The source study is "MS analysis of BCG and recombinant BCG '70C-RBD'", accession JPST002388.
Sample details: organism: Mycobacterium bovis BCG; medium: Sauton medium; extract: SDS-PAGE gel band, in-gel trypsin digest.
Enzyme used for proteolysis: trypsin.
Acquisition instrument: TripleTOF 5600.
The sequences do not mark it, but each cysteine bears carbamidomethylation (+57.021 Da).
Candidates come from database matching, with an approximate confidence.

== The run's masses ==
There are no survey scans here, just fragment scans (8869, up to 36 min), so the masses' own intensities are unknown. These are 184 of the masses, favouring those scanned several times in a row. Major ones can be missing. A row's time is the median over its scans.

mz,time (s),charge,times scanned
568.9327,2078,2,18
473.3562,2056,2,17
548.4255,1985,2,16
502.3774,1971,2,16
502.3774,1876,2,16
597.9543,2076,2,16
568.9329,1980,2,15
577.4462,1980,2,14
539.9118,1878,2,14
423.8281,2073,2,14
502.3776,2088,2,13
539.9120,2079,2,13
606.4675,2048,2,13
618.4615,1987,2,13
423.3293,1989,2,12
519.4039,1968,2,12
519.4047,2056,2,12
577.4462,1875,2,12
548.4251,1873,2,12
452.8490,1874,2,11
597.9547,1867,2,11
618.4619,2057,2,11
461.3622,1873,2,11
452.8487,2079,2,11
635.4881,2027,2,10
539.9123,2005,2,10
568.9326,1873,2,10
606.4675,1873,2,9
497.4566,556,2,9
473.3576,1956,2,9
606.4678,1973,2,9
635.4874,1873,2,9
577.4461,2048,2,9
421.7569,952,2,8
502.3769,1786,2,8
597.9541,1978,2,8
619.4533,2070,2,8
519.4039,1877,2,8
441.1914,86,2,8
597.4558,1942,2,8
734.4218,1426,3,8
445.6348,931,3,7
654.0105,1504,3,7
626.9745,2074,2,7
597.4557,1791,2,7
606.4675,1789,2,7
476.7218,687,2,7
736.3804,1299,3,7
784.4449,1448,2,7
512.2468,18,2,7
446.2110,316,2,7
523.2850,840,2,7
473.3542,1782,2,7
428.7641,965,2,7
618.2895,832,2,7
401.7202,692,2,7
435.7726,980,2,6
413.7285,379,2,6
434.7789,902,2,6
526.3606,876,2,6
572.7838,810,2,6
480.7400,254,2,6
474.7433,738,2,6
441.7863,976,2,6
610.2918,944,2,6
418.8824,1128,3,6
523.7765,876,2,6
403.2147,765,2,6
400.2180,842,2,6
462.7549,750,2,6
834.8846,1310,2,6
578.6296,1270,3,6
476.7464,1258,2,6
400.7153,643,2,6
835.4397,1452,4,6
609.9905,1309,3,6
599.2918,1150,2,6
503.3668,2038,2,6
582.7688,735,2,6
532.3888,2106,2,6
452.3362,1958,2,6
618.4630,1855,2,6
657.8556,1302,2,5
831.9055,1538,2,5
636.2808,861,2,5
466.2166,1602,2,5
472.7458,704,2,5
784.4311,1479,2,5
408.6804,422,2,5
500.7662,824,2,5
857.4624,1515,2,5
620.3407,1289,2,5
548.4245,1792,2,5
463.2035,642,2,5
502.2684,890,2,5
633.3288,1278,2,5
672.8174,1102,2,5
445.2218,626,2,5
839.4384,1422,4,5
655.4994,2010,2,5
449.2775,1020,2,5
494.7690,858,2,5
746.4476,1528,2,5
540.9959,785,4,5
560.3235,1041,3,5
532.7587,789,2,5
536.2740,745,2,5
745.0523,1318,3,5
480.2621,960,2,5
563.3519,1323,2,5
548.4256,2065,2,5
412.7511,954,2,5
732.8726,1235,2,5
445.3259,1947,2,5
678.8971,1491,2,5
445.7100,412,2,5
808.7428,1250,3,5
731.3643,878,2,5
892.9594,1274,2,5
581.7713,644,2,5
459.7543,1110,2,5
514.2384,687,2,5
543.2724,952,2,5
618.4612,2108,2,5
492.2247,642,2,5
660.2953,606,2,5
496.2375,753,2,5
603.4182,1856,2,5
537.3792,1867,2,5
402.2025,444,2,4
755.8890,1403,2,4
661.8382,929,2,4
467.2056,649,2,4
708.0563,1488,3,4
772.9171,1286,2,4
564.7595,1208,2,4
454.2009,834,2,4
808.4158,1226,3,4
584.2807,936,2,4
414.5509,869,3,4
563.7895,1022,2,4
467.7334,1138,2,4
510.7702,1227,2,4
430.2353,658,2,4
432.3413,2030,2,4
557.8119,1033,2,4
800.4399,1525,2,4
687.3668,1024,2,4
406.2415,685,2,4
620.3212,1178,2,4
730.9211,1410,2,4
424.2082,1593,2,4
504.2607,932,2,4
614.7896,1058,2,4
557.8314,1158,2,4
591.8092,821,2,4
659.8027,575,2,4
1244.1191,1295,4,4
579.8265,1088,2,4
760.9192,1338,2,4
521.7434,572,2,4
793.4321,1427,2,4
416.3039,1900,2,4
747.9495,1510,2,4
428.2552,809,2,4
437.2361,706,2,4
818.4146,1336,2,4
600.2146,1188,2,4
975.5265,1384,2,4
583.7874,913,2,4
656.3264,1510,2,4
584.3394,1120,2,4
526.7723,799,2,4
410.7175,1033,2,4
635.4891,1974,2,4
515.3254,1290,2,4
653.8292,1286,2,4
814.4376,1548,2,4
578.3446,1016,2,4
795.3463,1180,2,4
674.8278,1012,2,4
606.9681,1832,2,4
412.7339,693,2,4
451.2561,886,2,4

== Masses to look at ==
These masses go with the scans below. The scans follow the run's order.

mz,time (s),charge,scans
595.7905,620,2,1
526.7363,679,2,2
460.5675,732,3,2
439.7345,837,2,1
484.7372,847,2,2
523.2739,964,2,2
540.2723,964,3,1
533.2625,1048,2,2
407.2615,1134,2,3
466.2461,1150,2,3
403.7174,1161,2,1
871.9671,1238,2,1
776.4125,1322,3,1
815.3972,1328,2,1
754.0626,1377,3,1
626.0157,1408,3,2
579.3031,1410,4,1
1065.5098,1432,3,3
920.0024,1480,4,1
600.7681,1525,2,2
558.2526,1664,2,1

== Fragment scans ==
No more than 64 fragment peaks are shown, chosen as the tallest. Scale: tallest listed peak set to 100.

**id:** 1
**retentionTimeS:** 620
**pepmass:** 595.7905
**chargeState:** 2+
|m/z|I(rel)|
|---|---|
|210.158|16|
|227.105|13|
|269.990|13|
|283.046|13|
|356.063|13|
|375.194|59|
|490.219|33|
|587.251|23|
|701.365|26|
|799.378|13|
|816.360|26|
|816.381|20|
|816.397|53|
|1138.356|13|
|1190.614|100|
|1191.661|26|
ID: RLTSAGDDAER
Reliability: 0.60
Peak assignments:
375.194  y3
490.219  y4
587.251  y5-H2O
701.365  b7
816.381  b8

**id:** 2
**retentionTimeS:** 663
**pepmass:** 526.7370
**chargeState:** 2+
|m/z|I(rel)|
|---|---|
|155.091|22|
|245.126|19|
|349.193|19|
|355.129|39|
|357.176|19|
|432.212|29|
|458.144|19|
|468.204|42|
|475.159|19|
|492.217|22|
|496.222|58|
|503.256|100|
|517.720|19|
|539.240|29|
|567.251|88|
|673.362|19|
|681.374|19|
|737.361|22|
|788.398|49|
ID: EADGLAM[Oxidation]SSR
Reliability: 0.90
Peak assignments:
245.126  y2-NH3
355.129  b4-H2O
357.176  internal ADGL
468.204  b5-H2O
496.222  y4
503.256  y5-CH4SO
539.240  b6-H2O
567.251  y5
673.362  y7-CH4SO
737.361  y7

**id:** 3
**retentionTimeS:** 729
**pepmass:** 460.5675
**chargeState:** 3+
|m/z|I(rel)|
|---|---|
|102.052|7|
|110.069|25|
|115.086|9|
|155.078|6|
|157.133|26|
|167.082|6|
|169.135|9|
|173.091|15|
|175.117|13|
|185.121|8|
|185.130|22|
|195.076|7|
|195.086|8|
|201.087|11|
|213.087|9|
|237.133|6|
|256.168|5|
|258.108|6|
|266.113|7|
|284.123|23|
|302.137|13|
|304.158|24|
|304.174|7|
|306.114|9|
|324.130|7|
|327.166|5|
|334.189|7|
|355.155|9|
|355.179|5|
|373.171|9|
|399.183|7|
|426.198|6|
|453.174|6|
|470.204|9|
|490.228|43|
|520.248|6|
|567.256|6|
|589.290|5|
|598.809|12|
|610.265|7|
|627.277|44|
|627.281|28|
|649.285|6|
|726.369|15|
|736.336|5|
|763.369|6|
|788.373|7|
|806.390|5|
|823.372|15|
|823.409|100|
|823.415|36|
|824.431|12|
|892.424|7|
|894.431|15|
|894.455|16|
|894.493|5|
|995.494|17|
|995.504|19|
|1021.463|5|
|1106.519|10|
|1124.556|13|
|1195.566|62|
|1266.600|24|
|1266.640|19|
ID: IAAETAPVHGEER
Reliability: 0.99
Peak assignments:
110.069  imm(H)
157.133  a2
173.091  internal TA
175.117  y1
185.130  b2
195.086  internal HG
201.087  internal AE
237.133  internal VH
256.168  b3
304.158  y2
324.130  internal HGE
373.171  internal AAET
399.183  internal ETAP
453.174  internal HGEE
490.228  y4
520.248  internal PVHGE
589.290  y11-H2O++
610.265  y5-NH3
627.281  y5
806.390  y7-NH3
823.409  y7
894.431  y8
995.494  y9
1106.519  y10-H2O
1195.566  y11
1266.600  y12

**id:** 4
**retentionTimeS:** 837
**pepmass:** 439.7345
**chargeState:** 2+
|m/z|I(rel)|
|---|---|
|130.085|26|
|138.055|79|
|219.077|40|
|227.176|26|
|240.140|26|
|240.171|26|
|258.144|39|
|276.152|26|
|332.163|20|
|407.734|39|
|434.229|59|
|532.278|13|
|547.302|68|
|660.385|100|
ID: AM[Oxidation]LLSAEK
Reliability: 0.99
Peak assignments:
130.085  y1-NH3
219.077  b2
258.144  y2-H2O
276.152  y2
332.163  b3
407.734  parent-CH4SO++
532.278  b5
547.302  y5
660.385  y6

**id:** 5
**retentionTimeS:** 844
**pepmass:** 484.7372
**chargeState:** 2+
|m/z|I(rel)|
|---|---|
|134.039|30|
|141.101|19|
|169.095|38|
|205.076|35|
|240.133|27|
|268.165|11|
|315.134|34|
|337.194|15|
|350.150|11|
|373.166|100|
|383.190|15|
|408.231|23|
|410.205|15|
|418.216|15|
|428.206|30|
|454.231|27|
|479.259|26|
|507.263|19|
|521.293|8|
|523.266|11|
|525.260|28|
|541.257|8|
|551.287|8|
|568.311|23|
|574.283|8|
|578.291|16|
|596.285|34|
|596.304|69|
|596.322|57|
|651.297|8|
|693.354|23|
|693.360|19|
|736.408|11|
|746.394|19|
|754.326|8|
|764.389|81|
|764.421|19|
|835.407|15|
ID: IGADAPAPAAD
Reliability: 0.98
Peak assignments:
141.101  internal AP-CO
169.095  internal AP
205.076  y2
240.133  internal APA
373.166  y4
410.205  b5-H2O
428.206  b5
507.263  b6-H2O
525.260  b6
541.257  y6
578.291  b7-H2O
596.304  b7
693.354  b8
746.394  b9-H2O
764.389  b9

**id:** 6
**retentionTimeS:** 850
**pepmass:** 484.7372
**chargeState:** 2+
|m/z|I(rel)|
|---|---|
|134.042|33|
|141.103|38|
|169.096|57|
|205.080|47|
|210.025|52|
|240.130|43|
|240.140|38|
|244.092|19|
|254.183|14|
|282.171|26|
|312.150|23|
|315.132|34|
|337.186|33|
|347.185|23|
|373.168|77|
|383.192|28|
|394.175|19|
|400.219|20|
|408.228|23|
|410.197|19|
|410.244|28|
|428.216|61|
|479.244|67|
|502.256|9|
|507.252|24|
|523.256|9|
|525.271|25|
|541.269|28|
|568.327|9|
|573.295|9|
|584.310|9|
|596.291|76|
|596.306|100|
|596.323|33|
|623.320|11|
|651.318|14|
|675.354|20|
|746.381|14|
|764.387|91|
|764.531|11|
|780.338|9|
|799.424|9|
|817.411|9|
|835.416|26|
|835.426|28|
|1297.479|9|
Same precursor as scan 5 and at about the same time. Shared peaks include scan 5's b5, b6, b7, b9, y2, y4 and y6.
ID: IGADAPAPAAD
Reliability: 0.99
Peak assignments:
205.080  y2
244.092  internal GAD
315.132  internal GADA
337.186  internal APAP
373.168  y4
400.219  a5
410.197  b5-H2O
428.216  b5
507.252  b6-H2O
523.256  y6-H2O
525.271  b6
541.269  y6
596.306  b7
675.354  b8-H2O
746.381  b9-H2O
764.387  b9
780.338  y9-H2O
817.411  b10-H2O
835.426  b10

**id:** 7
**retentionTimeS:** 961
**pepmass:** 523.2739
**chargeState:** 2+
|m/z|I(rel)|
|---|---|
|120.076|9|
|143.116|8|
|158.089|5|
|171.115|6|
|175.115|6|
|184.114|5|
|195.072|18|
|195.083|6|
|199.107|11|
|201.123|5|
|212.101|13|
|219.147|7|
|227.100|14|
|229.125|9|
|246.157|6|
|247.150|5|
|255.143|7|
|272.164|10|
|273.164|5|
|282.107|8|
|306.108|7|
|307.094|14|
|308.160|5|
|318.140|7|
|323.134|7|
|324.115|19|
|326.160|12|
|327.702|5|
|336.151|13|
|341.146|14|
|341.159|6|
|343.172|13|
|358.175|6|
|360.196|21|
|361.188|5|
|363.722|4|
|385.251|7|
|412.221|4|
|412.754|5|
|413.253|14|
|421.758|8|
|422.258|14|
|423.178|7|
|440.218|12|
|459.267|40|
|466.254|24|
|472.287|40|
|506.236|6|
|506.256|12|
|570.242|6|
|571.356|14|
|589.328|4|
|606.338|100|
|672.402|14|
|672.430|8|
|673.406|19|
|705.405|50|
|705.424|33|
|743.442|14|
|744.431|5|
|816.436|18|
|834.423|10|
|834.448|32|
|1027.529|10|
ID: NPEVFVNAR
Reliability: 0.99
Peak assignments:
158.089  y1-NH3
212.101  b2
246.157  y2
323.134  b3-H2O
324.115  b3-NH3
341.146  b3
343.172  y3-NH3
360.196  y3
361.188  internal FVN
412.221  a4
440.218  b4
459.267  y4
466.254  y8++
606.338  y5
705.405  y6
816.436  y7-H2O
834.448  y7

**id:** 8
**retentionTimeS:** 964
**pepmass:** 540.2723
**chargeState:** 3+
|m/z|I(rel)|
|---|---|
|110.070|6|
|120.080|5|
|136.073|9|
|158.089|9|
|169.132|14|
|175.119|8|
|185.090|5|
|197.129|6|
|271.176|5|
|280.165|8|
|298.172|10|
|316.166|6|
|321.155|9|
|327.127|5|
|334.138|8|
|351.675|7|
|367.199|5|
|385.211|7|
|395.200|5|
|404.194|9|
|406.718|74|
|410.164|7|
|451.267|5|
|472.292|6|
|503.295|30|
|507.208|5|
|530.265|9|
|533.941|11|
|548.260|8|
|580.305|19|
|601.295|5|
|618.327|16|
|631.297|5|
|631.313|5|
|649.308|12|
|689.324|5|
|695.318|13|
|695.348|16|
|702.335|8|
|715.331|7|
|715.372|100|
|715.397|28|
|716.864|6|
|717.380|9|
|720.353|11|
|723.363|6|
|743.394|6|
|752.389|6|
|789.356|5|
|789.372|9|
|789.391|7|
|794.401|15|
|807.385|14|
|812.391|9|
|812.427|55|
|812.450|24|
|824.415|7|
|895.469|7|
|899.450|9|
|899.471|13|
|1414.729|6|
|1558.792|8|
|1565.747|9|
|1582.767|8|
ID: PVTSYTASPPDNTIR
Reliability: 0.99
Peak assignments:
136.073  imm(Y)
169.132  a2
175.119  y1
185.090  internal SP
197.129  b2
271.176  y2-NH3
280.165  b3-H2O
298.172  b3
327.127  internal PDN
367.199  b4-H2O
385.211  b4
406.718  y7++
503.295  y4
530.265  b5-H2O
601.295  y5-NH3
618.327  y5
631.313  b6-H2O
649.308  b6
702.335  b7-H2O
715.372  y6
720.353  b7
752.389  y14-H2O++
789.372  b8-H2O
794.401  y7-H2O
807.385  b8
812.427  y7
899.450  y8

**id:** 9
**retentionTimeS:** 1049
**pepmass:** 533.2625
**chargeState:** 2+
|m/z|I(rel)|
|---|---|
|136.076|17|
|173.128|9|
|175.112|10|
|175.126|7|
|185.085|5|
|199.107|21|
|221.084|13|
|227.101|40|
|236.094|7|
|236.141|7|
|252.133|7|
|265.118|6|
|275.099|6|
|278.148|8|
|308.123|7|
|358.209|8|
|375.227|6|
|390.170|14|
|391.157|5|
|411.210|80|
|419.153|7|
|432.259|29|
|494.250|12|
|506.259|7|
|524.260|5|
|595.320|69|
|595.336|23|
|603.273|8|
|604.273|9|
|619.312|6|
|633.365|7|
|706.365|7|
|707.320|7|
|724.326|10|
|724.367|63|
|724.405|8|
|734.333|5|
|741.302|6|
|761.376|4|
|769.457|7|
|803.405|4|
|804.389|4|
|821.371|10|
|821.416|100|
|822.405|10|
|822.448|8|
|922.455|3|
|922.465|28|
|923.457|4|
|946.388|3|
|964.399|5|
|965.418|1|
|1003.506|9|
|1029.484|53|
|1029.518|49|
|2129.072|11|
ID: [Acetyl]-TTPEYGSLR
Reliability: 0.99
Peak assignments:
136.076  imm(Y)
199.107  internal TP
227.101  b2-H2O
308.123  internal YGS
358.209  y3-NH3
390.170  internal PEY
411.210  y7++
432.259  y4
524.260  parent-H2O++
595.320  y5
706.365  y6-H2O
724.367  y6
803.405  y7-H2O
804.389  y7-NH3
821.416  y7
922.465  y8

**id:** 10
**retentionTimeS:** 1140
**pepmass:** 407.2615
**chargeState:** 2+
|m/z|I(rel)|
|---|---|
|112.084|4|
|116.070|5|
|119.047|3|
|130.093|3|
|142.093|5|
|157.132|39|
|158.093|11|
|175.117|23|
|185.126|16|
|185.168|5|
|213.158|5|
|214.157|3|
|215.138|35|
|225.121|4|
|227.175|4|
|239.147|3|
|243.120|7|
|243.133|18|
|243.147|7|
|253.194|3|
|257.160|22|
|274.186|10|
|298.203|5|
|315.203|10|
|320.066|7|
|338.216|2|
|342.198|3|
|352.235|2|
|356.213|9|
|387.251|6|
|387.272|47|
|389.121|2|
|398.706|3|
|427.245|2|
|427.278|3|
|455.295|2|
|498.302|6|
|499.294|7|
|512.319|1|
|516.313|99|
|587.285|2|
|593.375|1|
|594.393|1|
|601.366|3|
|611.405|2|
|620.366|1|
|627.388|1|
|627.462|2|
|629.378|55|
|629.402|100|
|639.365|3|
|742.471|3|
ID: ALIEIVR
Reliability: 0.99
Peak assignments:
157.132  a2
158.093  y1-NH3
175.117  y1
185.126  b2
213.158  internal IV
215.138  internal IE-CO
225.121  internal IE-H2O
227.175  internal LI
243.133  internal IE
257.160  y2-NH3
274.186  y2
315.203  y5++
387.272  y3
498.302  y4-H2O
499.294  y4-NH3
516.313  y4
629.402  y5
742.471  y6

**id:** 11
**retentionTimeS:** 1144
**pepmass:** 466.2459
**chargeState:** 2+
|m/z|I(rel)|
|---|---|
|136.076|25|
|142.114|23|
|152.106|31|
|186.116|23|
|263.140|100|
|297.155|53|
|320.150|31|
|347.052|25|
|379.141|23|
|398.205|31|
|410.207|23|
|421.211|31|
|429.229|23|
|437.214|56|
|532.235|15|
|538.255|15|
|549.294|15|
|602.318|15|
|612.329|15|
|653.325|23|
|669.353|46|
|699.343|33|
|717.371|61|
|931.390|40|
ID: ITPAQTGPF
Reliability: 0.98
Peak assignments:
263.140  y2
297.155  internal PAQ
398.205  internal TPAQ
421.211  y4
532.235  y5-NH3
612.329  b6
669.353  b7
699.343  y7-H2O
717.371  y7

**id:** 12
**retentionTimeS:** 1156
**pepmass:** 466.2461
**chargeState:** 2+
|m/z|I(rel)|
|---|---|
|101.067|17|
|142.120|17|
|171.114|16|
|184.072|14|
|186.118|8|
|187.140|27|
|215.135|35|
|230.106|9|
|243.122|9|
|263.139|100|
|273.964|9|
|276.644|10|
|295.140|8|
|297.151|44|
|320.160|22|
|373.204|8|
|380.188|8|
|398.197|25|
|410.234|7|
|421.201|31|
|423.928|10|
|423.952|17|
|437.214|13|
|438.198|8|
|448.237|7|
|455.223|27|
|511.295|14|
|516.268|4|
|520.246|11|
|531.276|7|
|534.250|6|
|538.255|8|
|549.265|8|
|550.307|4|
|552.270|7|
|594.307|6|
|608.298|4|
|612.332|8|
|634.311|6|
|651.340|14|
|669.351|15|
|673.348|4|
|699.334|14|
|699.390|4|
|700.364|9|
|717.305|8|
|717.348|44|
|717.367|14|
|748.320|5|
The same precursor as scan 11 and at about the same time. Recurring here: scan 11's b6, b7, y2 and y4.
ID: ITPAQTGPF
Reliability: 0.98
Peak assignments:
215.135  b2
263.139  y2
320.160  y3
421.201  y4
455.223  internal PAQTG
511.295  b5
549.265  y5
612.332  b6
651.340  b7-H2O
669.351  b7
699.334  y7-H2O
717.348  y7

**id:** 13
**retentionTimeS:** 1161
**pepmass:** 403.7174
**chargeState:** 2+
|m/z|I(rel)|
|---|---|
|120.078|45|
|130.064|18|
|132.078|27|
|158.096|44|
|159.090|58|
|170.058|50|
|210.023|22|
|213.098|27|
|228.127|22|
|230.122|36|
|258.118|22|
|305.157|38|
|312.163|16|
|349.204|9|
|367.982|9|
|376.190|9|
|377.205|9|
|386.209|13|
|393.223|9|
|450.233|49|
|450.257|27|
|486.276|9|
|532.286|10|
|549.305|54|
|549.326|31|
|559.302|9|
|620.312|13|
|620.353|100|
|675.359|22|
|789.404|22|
ID: WAVGAFR
Reliability: 0.75
Peak assignments:
159.090  imm(W)
305.157  y2-NH3
393.223  y3
532.286  y5-NH3
549.305  y5
620.353  y6

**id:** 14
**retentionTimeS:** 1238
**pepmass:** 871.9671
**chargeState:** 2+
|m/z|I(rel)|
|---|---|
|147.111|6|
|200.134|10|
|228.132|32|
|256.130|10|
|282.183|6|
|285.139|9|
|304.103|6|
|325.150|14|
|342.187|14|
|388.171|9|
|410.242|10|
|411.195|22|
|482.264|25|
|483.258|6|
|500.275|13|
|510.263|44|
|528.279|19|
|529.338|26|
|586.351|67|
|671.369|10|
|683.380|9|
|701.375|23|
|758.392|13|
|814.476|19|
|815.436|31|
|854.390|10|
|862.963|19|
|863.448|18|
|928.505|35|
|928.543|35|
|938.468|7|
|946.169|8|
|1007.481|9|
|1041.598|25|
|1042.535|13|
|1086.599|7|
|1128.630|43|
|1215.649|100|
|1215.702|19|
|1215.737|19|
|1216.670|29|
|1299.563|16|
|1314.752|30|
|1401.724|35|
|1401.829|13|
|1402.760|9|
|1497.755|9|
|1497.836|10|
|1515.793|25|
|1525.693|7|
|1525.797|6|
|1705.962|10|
ID: NLNSVSSLNLDGPTLAK
Reliability: 0.99
Peak assignments:
147.111  y1
228.132  b2
256.130  internal GPT
325.150  b3-NH3
411.195  b4-H2O
510.263  b5-H2O
528.279  b5
529.338  y5
586.351  y6
683.380  y7-H2O
701.375  y7
758.392  y15++
814.476  y8
815.436  b8
862.963  parent-H2O++
863.448  parent-NH3++
928.505  y9
1041.598  y10
1042.535  b10
1128.630  y11
1215.649  y12
1314.752  y13
1401.724  y14
1497.755  y15-H2O
1515.793  y15
1525.797  b15

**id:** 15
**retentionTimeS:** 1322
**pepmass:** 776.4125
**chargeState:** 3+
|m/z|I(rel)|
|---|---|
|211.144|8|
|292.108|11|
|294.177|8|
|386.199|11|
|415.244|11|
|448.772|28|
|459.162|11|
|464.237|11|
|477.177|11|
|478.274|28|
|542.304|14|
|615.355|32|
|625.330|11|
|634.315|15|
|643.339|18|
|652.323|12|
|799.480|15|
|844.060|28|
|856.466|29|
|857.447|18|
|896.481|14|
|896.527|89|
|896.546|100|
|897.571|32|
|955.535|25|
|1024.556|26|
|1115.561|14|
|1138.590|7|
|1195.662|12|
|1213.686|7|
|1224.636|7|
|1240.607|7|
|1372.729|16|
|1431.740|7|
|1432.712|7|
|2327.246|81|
ID: M[Oxidation]PILATNVVCTSQPLAAQAGLR
Reliability: 0.90
Peak assignments:
448.772  y9++
477.177  internal CTSQ
542.304  b5
615.355  y6
625.330  b6-H2O
643.339  b6
799.480  y8
856.466  b8
896.527  y9
955.535  b9
1115.561  b10
1195.662  y12-NH3

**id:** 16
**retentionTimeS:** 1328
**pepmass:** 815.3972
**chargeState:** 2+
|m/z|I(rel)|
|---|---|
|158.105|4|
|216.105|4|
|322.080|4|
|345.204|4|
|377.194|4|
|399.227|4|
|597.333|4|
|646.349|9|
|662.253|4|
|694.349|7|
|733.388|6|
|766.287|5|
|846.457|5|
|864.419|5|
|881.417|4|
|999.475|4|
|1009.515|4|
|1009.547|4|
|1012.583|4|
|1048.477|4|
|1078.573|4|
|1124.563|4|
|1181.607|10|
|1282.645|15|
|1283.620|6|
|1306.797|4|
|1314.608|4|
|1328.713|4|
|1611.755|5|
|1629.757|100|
ID: M[Oxidation]SLTGDYLSATDALR
Reliability: 0.90
Peak assignments:
646.349  y6
733.388  y7
846.457  y8
1009.547  y9
1124.563  y10
1282.645  y12

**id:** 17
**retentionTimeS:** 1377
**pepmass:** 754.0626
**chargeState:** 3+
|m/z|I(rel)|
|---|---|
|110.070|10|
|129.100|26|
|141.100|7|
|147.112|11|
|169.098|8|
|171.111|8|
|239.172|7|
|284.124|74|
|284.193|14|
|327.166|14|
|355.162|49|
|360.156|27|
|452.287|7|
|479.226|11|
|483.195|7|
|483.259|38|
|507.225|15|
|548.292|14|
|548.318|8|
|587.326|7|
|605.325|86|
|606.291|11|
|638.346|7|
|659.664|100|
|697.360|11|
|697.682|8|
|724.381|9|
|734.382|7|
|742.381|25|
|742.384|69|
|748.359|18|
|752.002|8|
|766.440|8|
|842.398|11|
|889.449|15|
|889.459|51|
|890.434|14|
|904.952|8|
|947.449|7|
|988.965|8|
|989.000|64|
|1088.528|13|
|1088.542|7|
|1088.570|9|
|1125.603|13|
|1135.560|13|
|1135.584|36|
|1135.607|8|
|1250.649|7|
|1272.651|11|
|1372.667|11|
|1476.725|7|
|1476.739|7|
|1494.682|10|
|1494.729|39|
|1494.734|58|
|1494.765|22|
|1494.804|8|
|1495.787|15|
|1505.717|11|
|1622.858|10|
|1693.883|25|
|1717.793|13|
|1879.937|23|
ID: LGLPADAKPFDFVFHGGSGSLK
Reliability: 0.99
Peak assignments:
110.070  imm(H)
147.112  y1
171.111  b2
284.124  internal PAD
284.193  b3
355.162  internal PADA
360.156  internal PFD
452.287  b5
483.259  internal PADAK
507.225  internal PFDF
587.326  y7-H2O
605.325  y7
606.291  internal PFDFV
638.346  b7
659.664  y19+++
697.360  y20+++
724.381  y8-H2O
742.384  y8
766.440  b8
889.449  y9
904.952  y17++
989.000  y19++
1125.603  b11
1135.584  y11
1272.651  b12
1476.725  y14-H2O
1494.734  y14
1622.858  y15
1693.883  y16
1879.937  y18

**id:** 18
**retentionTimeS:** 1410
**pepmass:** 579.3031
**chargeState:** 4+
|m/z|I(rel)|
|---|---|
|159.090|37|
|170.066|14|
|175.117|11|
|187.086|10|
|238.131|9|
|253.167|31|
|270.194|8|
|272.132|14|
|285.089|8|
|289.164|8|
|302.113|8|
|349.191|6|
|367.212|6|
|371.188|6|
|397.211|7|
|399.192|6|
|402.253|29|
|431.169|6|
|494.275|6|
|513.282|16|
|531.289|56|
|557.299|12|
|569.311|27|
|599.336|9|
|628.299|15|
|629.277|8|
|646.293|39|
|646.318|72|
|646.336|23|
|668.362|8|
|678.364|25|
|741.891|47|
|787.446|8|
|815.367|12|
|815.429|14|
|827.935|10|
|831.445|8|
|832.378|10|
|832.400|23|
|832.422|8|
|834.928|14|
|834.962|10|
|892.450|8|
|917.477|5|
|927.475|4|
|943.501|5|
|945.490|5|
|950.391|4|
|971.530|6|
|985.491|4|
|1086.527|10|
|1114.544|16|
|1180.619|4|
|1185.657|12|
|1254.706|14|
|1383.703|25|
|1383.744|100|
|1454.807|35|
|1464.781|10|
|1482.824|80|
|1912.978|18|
ID: IRPSDVYRPIGEVWDEINR
Reliability: 0.99
Peak assignments:
159.090  imm(W)
175.117  y1
253.167  b2-NH3
270.194  b2
272.132  y2-NH3
289.164  y2
302.113  internal WD
397.211  internal PIGE
399.192  internal PSDV
402.253  y3
494.275  b8++
513.282  y4-H2O
531.289  y4
569.311  b5
599.336  b10++
628.299  y5-H2O
629.277  y5-NH3
646.318  y5
668.362  b6
815.367  y6-NH3
831.445  b7
832.400  y6
834.962  b14++
892.450  b15++
1254.706  b11
1383.744  b12
1464.781  b13-H2O
1482.824  b13
1912.978  b16

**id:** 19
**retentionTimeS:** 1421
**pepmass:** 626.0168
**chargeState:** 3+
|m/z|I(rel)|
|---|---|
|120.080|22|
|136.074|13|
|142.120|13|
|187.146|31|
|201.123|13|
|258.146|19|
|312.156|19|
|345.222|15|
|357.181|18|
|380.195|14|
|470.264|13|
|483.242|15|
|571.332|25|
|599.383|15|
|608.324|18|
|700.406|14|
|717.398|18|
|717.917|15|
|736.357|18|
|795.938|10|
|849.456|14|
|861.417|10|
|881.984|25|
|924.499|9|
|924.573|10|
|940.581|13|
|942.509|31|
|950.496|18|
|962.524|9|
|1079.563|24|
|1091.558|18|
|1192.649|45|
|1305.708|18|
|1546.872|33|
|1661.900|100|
ID: LTDLQLLHELEPVVEK
Reliability: 0.99
Peak assignments:
187.146  a2
258.146  y2-H2O
312.156  b3-H2O
717.398  y12++
881.984  y15++
924.499  y8-H2O
942.509  y8
1079.563  y9
1192.649  y10
1305.708  b11
1546.872  y13
1661.900  y14

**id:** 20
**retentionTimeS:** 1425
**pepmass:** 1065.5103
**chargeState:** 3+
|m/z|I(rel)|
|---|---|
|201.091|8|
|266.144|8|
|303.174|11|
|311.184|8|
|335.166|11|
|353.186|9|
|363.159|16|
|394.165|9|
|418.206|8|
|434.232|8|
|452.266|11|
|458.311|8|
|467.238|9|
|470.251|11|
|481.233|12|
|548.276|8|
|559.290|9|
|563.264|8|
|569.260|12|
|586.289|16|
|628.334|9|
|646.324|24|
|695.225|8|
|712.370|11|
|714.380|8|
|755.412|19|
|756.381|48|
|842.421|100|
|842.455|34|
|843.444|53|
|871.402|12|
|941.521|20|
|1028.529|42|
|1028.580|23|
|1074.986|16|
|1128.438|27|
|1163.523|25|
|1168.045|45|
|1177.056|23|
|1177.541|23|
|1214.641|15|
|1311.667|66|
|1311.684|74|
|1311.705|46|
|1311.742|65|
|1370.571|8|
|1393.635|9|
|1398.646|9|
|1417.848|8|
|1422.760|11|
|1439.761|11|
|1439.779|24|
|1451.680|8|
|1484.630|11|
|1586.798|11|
ID: SALQDAGIDYESAEASFQPSVSVPVDLDGAR
Reliability: 0.99
Peak assignments:
201.091  y4-NH3++
266.144  y5++
303.174  y3
418.206  y4
569.260  b6-NH3
586.289  b6
646.324  y6
756.381  b8
842.421  y8
871.402  b9
941.521  y9
1028.529  y10
1163.523  b11
1214.641  y12
1311.684  y13
1439.761  y14
1586.798  y15

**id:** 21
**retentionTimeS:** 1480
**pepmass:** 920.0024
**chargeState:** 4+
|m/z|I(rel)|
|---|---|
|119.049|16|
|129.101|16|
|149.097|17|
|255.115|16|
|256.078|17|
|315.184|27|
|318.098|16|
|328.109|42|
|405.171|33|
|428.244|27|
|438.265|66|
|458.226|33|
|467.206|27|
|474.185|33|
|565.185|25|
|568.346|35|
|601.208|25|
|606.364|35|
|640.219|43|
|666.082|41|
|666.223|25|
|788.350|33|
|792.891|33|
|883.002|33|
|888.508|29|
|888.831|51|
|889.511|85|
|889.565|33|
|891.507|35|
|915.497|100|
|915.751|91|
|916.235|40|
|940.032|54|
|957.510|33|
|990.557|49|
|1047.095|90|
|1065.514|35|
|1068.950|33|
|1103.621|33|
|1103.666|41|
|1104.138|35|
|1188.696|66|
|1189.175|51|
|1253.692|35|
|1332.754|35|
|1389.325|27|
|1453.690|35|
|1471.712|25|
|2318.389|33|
ID: QSEEGSGIILSAEGLILTNNHVIAAAAKPPLGSPPPK
Reliability: 0.90
Peak assignments:
129.101  y1-H2O
328.109  b3-NH3
438.265  y4
474.185  b4
601.208  b6-NH3
788.350  b8
883.002  y18++
888.508  y27+++
889.511  y9
915.497  parent-H2O++++
915.751  parent-NH3++++
940.032  y19++
990.557  y20++
1047.095  y21++
1103.621  y22++
1188.696  y24++
1453.690  b15-H2O
1471.712  b15

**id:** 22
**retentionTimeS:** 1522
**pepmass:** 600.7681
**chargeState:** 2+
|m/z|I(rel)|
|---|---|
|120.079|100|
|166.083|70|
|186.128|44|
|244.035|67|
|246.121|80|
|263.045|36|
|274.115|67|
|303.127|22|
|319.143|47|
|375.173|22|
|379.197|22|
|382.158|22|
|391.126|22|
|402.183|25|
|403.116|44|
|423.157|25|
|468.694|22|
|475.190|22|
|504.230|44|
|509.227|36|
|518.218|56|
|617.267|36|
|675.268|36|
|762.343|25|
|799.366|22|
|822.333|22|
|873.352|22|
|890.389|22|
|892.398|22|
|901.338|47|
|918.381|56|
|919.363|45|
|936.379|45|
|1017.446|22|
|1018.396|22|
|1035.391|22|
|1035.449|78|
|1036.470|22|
ID: SWQESGFNVF
Reliability: 0.99
Peak assignments:
120.079  imm(F)
246.121  a2
274.115  b2
379.197  y3
402.183  b3
675.268  b6
799.366  y7
822.333  b7
918.381  b8-H2O
919.363  b8-NH3
936.379  b8
1017.446  b9-H2O
1035.449  b9

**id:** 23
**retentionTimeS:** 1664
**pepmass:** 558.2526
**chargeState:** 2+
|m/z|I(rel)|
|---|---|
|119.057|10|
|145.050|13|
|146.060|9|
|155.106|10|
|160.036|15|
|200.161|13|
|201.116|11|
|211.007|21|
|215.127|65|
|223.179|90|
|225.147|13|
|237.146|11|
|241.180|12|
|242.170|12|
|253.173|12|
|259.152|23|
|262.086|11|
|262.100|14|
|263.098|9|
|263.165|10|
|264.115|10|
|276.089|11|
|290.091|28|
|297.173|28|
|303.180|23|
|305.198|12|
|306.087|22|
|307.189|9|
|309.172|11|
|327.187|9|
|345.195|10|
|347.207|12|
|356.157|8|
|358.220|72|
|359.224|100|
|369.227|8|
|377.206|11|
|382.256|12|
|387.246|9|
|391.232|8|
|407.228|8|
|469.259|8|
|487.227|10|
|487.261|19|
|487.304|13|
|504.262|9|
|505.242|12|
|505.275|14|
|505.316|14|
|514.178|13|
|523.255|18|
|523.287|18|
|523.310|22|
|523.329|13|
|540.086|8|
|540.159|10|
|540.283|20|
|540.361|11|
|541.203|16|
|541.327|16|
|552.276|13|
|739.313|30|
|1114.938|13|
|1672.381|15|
ID: no confident match

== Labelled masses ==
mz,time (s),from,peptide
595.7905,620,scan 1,RLTSAGDDAER (uncertain)
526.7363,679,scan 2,EADGLAM[Oxidation]SSR
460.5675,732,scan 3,IAAETAPVHGEER
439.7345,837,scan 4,AM[Oxidation]LLSAEK
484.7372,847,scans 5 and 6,IGADAPAPAAD
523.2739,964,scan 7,NPEVFVNAR
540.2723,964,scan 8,PVTSYTASPPDNTIR
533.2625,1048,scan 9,[Acetyl]-TTPEYGSLR
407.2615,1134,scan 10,ALIEIVR
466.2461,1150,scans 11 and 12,ITPAQTGPF
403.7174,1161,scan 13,WAVGAFR (uncertain)
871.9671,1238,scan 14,NLNSVSSLNLDGPTLAK
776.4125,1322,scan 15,M[Oxidation]PILATNVVCTSQPLAAQAGLR
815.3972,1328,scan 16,M[Oxidation]SLTGDYLSATDALR
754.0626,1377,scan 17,LGLPADAKPFDFVFHGGSGSLK
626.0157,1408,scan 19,LTDLQLLHELEPVVEK
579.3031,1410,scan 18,IRPSDVYRPIGEVWDEINR
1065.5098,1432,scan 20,SALQDAGIDYESAEASFQPSVSVPVDLDGAR
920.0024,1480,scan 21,QSEEGSGIILSAEGLILTNNHVIAAAAKPPLGSPPPK
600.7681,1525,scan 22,SWQESGFNVF
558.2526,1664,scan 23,unlabelled